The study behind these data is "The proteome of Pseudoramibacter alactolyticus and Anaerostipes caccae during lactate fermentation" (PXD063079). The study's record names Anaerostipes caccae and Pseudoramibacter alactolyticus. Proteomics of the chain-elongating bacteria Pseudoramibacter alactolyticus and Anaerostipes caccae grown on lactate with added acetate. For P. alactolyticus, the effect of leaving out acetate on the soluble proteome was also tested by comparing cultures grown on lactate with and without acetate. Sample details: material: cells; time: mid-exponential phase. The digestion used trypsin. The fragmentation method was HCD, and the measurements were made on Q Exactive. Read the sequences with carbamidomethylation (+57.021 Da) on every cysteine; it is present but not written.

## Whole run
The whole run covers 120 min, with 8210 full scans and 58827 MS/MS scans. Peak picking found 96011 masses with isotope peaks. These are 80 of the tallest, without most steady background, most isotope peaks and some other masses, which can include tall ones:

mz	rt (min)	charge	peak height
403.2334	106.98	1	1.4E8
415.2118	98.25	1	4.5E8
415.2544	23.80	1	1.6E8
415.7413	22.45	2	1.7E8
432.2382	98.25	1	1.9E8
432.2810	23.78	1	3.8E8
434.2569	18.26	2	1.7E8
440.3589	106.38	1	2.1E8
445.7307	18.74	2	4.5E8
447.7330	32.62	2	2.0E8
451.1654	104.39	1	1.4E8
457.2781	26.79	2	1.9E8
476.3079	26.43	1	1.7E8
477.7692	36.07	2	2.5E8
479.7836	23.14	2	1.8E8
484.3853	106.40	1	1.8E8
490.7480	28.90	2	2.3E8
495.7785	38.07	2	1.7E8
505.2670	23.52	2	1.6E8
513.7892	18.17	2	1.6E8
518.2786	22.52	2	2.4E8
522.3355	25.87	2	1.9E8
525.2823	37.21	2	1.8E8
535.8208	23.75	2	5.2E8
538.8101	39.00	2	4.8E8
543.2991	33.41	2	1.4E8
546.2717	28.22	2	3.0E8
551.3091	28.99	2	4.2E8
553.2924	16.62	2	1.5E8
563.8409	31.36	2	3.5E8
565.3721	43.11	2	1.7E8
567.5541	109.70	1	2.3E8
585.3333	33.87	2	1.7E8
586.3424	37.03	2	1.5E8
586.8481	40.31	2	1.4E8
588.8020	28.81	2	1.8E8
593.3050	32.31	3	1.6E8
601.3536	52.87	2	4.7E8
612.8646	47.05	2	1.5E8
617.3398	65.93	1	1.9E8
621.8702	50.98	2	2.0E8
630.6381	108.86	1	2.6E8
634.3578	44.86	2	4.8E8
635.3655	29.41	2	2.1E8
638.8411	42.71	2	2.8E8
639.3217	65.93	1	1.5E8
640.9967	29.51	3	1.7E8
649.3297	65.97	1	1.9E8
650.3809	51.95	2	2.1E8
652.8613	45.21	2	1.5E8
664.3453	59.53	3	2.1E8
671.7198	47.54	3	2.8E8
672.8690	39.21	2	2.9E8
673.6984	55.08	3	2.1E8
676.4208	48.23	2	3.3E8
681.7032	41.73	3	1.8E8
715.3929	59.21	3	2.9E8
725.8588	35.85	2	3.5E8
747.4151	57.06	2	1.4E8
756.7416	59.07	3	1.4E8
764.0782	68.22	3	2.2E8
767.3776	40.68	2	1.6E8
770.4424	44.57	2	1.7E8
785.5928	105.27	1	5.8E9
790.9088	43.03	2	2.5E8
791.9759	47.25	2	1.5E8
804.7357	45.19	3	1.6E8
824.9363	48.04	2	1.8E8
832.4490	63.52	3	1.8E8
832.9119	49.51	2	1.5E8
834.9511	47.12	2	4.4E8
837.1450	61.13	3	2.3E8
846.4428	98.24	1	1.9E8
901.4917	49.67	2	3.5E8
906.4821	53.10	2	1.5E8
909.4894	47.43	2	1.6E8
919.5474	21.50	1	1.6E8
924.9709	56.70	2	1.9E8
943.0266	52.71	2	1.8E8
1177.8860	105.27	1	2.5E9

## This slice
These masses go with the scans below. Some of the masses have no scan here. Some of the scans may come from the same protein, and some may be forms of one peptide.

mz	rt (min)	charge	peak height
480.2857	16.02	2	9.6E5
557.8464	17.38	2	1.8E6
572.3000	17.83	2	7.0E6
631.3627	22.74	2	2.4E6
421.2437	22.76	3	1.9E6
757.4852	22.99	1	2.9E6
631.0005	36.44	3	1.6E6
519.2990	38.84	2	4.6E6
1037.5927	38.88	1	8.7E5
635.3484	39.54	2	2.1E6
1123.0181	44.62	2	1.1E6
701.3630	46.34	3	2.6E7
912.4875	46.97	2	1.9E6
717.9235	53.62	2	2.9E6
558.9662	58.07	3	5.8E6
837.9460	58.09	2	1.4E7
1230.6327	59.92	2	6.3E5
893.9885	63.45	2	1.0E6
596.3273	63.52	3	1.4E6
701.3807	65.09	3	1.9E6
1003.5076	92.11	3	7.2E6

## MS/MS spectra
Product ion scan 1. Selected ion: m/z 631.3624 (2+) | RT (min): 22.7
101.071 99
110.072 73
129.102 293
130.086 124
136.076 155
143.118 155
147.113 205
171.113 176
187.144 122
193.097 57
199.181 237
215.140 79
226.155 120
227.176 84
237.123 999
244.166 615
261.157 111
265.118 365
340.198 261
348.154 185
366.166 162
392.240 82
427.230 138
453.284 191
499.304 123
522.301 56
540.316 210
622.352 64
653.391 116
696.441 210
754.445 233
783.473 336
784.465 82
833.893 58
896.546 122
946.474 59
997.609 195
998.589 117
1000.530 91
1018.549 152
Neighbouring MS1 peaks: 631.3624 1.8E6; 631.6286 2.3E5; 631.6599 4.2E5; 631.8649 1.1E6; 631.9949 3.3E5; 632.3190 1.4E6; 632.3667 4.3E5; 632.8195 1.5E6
Assigned peaks: a2 (237.12); y2 (244.17); b2 (265.12); y7 (783.47); y1-18 (129.10); internal PNK (340.20); y6 (696.44); y1 (147.11); y9 (997.61); internal PNKI (453.28); b3-18 (348.15); b3 (366.17); Y immonium (136.08); b9 (1018.55); internal SPNK (427.23); y1-17 (130.09); y9^2 (499.30); internal TI-28 (187.14); y2-18 (226.16); y7^2 (392.24); internal TI (215.14); precursor-18^2 (622.35)
Assignment: TYTISPNKIPK (confidence 99%)

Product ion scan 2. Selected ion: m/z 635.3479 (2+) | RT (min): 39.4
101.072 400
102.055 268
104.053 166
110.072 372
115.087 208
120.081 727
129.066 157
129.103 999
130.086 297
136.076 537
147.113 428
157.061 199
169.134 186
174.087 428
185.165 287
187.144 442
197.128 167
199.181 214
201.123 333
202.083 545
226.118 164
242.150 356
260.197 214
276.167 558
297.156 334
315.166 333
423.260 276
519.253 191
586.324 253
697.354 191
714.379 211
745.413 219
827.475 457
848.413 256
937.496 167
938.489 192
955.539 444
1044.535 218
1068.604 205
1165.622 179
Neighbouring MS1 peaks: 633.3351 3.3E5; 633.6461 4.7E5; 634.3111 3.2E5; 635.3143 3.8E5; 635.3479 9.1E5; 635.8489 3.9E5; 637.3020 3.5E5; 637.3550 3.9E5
Assigned peaks: y1-18 (129.10); b2 (202.08); Y immonium (136.08); y6 (827.48); y7 (955.54); a2 (174.09); y1 (147.11); Q immonium (101.07); internal LQ (242.15); b3-18 (297.16); b3 (315.17); internal SL (201.12); y1-17 (130.09); y3 (423.26); y4 (586.32); y2 (260.20); y5 (714.38); y8 (1068.60); y7-17 (938.49); y5-17 (697.35)
Assignment: NSLQIQYYLK (confidence 99%)

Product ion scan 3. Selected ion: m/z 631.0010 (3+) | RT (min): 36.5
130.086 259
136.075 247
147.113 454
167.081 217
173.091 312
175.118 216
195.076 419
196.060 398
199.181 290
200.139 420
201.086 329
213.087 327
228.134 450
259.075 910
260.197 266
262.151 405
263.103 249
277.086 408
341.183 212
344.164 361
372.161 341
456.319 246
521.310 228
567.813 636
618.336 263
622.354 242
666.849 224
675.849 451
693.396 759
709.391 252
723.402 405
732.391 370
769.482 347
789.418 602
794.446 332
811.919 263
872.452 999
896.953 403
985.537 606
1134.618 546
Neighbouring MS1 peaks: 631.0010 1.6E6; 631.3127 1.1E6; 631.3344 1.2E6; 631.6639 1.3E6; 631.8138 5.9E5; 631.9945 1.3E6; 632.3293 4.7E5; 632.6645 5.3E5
Assigned peaks: y11^2 (567.81); y15^2 (789.42); y11 (1134.62); y1 (147.11); y13^2 (675.85); internal IN (228.13); internal KA (200.14); y7 (723.40); y14^2 (732.39); y8 (794.45); b2 (201.09); internal PD (213.09); a2 (173.09); y2 (260.20); y12^2 (618.34); y1-17 (130.09); y6 (622.35); y13-18^2 (666.85); internal PDK (341.18)
Assignment: EAINIDTPDKATGGFTLK (confidence 99%)

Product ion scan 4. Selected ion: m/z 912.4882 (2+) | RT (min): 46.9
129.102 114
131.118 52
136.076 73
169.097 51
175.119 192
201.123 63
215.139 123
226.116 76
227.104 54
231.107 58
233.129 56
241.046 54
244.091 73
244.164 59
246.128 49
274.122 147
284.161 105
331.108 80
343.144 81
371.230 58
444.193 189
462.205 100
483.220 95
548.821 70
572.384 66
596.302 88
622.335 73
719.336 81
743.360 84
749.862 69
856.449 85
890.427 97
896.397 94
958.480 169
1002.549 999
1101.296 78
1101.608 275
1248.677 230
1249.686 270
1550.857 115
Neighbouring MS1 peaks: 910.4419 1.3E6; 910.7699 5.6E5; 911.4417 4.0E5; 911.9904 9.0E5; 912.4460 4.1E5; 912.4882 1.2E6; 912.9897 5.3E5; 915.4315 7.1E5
Assigned peaks: y9 (1002.55); y10 (1101.61); y11 13C (1249.69); y11 (1248.68); b4-18 (444.19); b2 (274.12); internal TL (215.14); y1-18 (129.10); internal VPS (284.16); b4 (462.21); b3-18 (343.14); y3-18 (371.23); a2 (246.13)
Assignment: ICSTLFVPSNTTIELK isolated at M+1 (confidence 90%)

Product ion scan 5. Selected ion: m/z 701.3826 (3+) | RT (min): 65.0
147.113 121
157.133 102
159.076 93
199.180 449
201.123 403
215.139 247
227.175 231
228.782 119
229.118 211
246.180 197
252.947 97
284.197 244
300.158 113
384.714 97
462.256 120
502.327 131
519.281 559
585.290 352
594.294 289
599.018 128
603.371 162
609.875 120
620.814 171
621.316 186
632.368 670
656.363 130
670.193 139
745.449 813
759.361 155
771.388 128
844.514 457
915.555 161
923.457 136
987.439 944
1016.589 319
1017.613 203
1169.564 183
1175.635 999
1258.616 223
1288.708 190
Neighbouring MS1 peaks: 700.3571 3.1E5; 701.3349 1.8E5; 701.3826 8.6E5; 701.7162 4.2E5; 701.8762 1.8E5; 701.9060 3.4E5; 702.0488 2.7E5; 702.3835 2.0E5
Assigned peaks: y7 (745.45); y6 (632.37); y5 (519.28); y8 (844.51); internal LI-28 (199.18); a2 (201.12); b11-18^2 (585.29); y10 (1016.59); b11^2 (594.29); internal AVL (284.20); internal LI (227.18); b12 (1258.62); b2 (229.12); y2 (246.18); b12-18^2 13C (621.32); b11-18 (1169.56); b12-18^2 (620.81); y9 (915.56); b6 (656.36); b7 (771.39); y1 (147.11); y4 (462.26); b3 (300.16)
Assignment: DLAKDLDTDVTAVLIGSEVK (confidence 99%)

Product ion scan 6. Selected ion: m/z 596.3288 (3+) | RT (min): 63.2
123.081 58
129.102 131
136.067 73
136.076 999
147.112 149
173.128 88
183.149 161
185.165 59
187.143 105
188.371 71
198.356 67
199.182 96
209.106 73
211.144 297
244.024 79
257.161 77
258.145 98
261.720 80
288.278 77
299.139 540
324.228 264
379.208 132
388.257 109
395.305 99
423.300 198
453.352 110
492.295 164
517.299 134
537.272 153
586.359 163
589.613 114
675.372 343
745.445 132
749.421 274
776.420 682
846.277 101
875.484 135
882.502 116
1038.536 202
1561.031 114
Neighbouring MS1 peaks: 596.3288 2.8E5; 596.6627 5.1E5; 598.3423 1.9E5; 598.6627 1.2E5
Assigned peaks: Y immonium (136.08); y7 (776.42); a2 (299.14); y6 (675.37); internal PL (211.14); b6 (749.42); internal PLL (324.23); y9 (1038.54); internal PLLV (423.30); internal PLLVY (586.36); internal PL-28 (183.15); b4 (537.27); y1 (147.11); y8 (875.48); y4 (517.30); y1-18 (129.10); y3 (388.26); y2-17 (258.15); y2-18 (257.16)
Assignment: YYPLLVYVTSAELQK (confidence 99%)

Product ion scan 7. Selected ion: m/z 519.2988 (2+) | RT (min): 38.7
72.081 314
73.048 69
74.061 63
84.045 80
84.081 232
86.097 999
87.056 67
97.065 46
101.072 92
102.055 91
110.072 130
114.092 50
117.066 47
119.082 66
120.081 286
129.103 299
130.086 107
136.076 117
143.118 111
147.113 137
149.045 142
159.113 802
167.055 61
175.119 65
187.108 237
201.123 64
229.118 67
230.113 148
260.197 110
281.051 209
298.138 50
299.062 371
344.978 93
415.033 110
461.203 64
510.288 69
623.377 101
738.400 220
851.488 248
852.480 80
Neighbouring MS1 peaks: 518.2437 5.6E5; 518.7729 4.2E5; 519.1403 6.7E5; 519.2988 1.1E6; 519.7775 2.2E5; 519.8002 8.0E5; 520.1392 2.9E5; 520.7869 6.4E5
Assigned peaks: L/I immonium (86.10); a2 (159.11); V immonium (72.08); y1-18 (129.10); y7 (851.49); b2 (187.11); K-17 immonium (84.08); y6 (738.40); y1 (147.11); Y immonium (136.08); y2 (260.20); y1-17 (130.09); y5 (623.38); y4 (510.29); internal ID (229.12); internal LS (201.12)
Assignment: SVIDLSYIK (confidence 99%)

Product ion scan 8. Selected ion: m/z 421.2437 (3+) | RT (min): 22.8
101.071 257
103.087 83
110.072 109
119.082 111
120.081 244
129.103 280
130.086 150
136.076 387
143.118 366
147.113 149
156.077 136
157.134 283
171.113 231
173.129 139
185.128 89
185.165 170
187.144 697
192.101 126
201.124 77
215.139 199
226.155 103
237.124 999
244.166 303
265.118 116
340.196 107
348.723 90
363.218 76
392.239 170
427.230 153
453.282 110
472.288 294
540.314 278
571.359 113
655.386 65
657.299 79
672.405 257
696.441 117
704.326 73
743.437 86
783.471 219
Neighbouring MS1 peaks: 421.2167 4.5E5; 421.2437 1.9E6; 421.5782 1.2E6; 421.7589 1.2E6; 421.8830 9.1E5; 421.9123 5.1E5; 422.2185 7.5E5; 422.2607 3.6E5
Same neutral mass as scan 1, in a different charge state and at about the same time. The peaks in common include scan 1's b2, y1, y2, y6, y7 and y7^2.
Assigned peaks: a2 (237.12); Y immonium (136.08); y2 (244.17); y1-18 (129.10); y7 (783.47); y7^2 (392.24); internal SPNK (427.23); y1-17 (130.09); y1 (147.11); y6 (696.44); b2 (265.12); internal PNKI (453.28); internal PNK (340.20); y2-18 (226.16); y6^2 (348.72)
Assignment: TYTISPNKIPK (confidence 99%)
Likely co-fragmented peptide: VATVSLPR/2 at m/z 421.76, with b2 (171.11); y4 (472.29); y5 (571.36); y6 (672.41); y7 (743.44)

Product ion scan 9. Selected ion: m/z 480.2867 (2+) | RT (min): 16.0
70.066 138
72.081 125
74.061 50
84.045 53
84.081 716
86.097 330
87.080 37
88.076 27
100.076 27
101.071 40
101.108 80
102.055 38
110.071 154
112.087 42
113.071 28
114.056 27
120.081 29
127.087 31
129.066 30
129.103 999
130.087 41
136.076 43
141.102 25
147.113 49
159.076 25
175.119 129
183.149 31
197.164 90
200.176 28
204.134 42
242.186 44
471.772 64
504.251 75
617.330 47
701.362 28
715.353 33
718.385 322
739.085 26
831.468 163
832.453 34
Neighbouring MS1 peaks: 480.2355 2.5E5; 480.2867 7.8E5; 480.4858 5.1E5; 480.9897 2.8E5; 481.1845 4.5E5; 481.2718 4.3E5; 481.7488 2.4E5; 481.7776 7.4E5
Assigned peaks: K-17 immonium (84.08); L/I immonium (86.10); y6 (718.39); y7 (831.47); y1 (175.12); a1 (101.11); y4 (504.25); precursor-17^2 (471.77); T immonium (74.06); y5 (617.33); b2 (242.19); R-17 immonium (112.09); y6-17 (701.36)
Assignment: KLTLTNNR (confidence 99%)

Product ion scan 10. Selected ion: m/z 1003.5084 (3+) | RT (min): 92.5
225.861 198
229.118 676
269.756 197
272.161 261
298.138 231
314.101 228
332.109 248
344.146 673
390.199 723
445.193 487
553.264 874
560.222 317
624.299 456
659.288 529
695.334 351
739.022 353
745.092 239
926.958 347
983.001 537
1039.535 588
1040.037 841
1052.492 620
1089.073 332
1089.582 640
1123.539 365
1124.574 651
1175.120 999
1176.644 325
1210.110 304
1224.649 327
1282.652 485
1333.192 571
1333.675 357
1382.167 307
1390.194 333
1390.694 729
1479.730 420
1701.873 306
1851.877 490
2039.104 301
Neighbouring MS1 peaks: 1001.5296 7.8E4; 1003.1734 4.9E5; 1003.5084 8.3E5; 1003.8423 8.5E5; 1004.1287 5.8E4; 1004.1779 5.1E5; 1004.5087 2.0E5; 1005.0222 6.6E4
Assigned peaks: y23^2 (1175.12); y5 (553.26); y20^2 13C (1040.04); y27^2 13C (1390.69); y4 (390.20); b2 (229.12); b3 (344.15); y22^2 (1124.57); y21^2 13C (1089.58); y10 (1052.49); y20^2 (1039.54); y19^2 (983.00); b6 (659.29); y18 (1851.88); b4 (445.19); b13-18 (1282.65); y6 (624.30); y14 (1479.73); y11 (1123.54); y7 (695.33); y27^2 (1390.19); y21^2 (1089.07); y24^2 (1224.65); b5 (560.22); internal VTA (272.16); internal DTD (332.11); internal DTD-18 (314.10)
Assignment: DLDTDVTAVLIGSEVKDLADELAAYGADK isolated at M+1 (confidence 99%)

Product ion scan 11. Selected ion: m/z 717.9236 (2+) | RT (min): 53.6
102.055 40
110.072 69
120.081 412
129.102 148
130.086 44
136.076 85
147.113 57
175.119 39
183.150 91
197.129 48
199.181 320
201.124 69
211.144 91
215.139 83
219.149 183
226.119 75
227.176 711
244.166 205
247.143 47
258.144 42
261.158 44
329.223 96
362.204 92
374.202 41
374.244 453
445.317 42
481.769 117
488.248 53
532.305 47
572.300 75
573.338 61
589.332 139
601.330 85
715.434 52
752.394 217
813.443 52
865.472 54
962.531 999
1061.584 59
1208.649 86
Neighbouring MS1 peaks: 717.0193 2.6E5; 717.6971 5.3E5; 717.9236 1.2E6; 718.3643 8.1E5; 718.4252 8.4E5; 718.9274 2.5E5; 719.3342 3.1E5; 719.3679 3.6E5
Assigned peaks: y9 (962.53); b2 (227.18); b3 (374.24); F immonium (120.08); a2 (199.18); y7 (752.39); internal FV-28 (219.15); y1-18 (129.10); y6 (589.33); y9^2 (481.77); y3 (362.20); internal PL-28 (183.15); internal PL (211.14); internal PLYGGI (601.33); Y immonium (136.08); y6-17 (572.30); internal IS (201.12); y1 (147.11); y8 (865.47); internal PLYGG (488.25); internal VP (197.13); internal FV (247.14); y5 (532.31); internal LF (261.16); y1-17 (130.09); y2-17 (258.14)
Assignment: LLFVPLYGGISQK (confidence 99%)

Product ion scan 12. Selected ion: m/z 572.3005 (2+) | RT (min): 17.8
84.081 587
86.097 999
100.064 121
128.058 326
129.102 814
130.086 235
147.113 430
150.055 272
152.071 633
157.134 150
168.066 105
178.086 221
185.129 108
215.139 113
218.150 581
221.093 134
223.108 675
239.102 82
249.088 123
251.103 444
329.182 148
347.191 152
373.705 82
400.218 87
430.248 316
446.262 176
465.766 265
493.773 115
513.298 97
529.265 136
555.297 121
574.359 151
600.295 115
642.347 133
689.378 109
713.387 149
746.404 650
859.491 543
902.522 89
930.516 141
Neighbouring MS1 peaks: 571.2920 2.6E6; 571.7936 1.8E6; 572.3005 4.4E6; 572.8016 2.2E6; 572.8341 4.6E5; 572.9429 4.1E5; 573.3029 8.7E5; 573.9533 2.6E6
Assigned peaks: y1-18 (129.10); K-17 immonium (84.08); y1 (147.11); y1-17 (130.09); b5 (529.27)
Assignment: TPSKDEKPNK (confidence 30%)

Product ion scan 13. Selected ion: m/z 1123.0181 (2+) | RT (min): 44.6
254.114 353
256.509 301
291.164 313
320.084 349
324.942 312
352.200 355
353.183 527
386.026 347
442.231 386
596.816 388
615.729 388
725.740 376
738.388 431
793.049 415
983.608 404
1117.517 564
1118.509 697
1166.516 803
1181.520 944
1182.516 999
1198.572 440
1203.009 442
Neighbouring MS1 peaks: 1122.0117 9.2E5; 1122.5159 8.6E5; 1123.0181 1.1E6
Assigned peaks: none made
Assignment: unidentified

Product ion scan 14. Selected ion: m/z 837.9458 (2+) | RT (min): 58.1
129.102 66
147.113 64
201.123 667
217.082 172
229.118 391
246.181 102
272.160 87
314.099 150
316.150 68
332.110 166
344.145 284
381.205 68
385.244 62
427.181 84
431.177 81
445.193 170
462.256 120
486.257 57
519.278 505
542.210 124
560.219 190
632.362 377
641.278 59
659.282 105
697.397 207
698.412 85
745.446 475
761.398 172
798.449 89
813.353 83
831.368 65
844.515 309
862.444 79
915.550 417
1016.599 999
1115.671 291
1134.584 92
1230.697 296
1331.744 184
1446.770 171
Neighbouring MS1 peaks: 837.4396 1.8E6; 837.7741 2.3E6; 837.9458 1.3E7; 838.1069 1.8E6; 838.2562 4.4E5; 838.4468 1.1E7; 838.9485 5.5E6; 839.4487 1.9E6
Against scan 5, the neutral mass is about 427.25 Da lighter. Shared peaks include scan 5's y2, y4, y5, y6, y7, y8, y9 and y10. Shifted by that mass: that scan's b7 to 344.15 (b3 here), b12 to 831.37 (b8 here).
Assigned peaks: y10 (1016.60); a2 (201.12); y5 (519.28); y7 (745.45); y9 (915.55); b2 (229.12); y6 (632.36); y8 (844.52); y12 (1230.70); y11 (1115.67); b3 (344.15); b5 (560.22); y13 (1331.74); internal DT (217.08); y14 (1446.77); b4 (445.19); internal DTD (332.11); internal DTD-18 (314.10); b5-18 (542.21); y4 (462.26); b6 (659.28); y2 (246.18); internal VTA (272.16); b4-18 (427.18); internal DTDV (431.18); a3 (316.15); y1-18 (129.10); b8 (831.37); y1 (147.11); internal TAVL (385.24); b6-18 (641.28)
Assignment: DLDTDVTAVLIGSEVK (confidence 99%)

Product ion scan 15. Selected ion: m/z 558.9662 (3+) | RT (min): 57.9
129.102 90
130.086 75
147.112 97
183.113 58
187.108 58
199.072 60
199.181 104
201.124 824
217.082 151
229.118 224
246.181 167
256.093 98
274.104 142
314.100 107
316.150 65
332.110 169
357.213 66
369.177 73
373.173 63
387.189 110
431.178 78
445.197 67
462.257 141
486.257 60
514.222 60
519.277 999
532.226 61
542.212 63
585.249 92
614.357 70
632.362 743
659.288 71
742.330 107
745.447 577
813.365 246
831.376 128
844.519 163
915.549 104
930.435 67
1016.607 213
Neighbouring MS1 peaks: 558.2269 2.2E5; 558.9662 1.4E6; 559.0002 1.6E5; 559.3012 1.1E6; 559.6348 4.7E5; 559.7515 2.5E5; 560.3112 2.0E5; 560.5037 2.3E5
The same neutral mass as scan 14, at another charge and at about the same time. Recurring here: scan 14's y2, y4, y5, y6, y7, y8, y9 and y10.
Assigned peaks: y5 (519.28); a2 (201.12); y6 (632.36); y7 (745.45); b8-18 (813.37); b2 (229.12); y10 (1016.61); internal DTD (332.11); y2 (246.18); y8 (844.52); internal DT (217.08); internal GSE (274.10); y4 (462.26); b8 (831.38); internal DVTA (387.19); b7-18 (742.33); internal DTD-18 (314.10); y9 (915.55); internal GSE-18 (256.09); y1 (147.11); y1-18 (129.10); internal DTDV (431.18); y1-17 (130.09); b6 (659.29); y6-18 (614.36); b4 (445.20); b9 (930.44); y3-18 (357.21); a3 (316.15); internal GSEV (373.17); b5-18 (542.21); internal DT-18 (199.07)
Assignment: DLDTDVTAVLIGSEVK (confidence 99%)

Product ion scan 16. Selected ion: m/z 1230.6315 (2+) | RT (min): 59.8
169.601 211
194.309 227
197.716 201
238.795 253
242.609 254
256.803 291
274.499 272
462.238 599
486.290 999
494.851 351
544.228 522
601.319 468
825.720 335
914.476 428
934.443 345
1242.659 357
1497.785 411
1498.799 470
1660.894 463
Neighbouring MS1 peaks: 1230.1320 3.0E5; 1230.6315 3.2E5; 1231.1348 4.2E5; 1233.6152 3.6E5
Assigned peaks: y4 (486.29); b5 (544.23); y5 (601.32); y15 (1660.89); y8 (914.48)
Assignment: DLADELAAYGADKVIVVDDPELK isolated at M+1 (confidence 60%)

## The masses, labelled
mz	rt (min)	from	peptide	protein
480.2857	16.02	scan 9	KLTLTNNR	Right handed beta helix domain-containing protein (B0MGD0)
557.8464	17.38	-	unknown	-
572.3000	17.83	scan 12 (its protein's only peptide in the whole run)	TPSKDEKPNK (only a guess)	Uncharacterized protein (B0MEP4), if the peptide is right (rests on one peptide)
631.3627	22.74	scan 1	TYTISPNKIPK	Right handed beta helix domain-containing protein (B0MGD0)
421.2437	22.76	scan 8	TYTISPNKIPK	Right handed beta helix domain-containing protein (B0MGD0)
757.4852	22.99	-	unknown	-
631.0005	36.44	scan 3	EAINIDTPDKATGGFTLK	Right handed beta helix domain-containing protein (B0MGD0)
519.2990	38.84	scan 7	SVIDLSYIK	Right handed beta helix domain-containing protein (B0MGD0)
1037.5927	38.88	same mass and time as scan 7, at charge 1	SVIDLSYIK	Right handed beta helix domain-containing protein (B0MGD0)
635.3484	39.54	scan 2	NSLQIQYYLK	Right handed beta helix domain-containing protein (B0MGD0)
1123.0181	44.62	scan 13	unknown	-
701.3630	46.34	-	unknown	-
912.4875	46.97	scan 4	ICSTLFVPSNTTIELK isolated at M+1	Right handed beta helix domain-containing protein (B0MGD0)
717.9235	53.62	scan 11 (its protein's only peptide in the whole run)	LLFVPLYGGISQK	Sugar-binding domain protein (B0MG85) (rests on one peptide)
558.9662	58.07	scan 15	DLDTDVTAVLIGSEVK	etfA
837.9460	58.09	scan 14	DLDTDVTAVLIGSEVK	etfA
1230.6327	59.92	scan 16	DLADELAAYGADKVIVVDDPELK isolated at M+1 (uncertain)	etfA, if the peptide is right
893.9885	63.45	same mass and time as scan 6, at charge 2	YYPLLVYVTSAELQK	Right handed beta helix domain-containing protein (B0MGD0)
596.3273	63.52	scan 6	YYPLLVYVTSAELQK	Right handed beta helix domain-containing protein (B0MGD0)
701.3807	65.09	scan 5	DLAKDLDTDVTAVLIGSEVK	etfA
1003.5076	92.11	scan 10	DLDTDVTAVLIGSEVKDLADELAAYGADK isolated at M+1	etfA

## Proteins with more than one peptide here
- Scans 1, 2, 3, 4, 6, 7, 8 and 9: 7 peptides of Right handed beta helix domain-containing protein (ANACAC_02641, B0MGD0, Anaerostipes caccae). These scans cover residues 15-25, 39-48, 66-81, 135-143, 202-219, 327-334 and 357-371 of its 420 residues.
- Scans 5, 10, 14 and 15: 3 peptides of Electron transfer flavoprotein FAD-binding domain protein (etfA, B0M9M9, Anaerostipes caccae). These scans cover residues 33-65 of its 345 residues. Scan 16 may belong here too.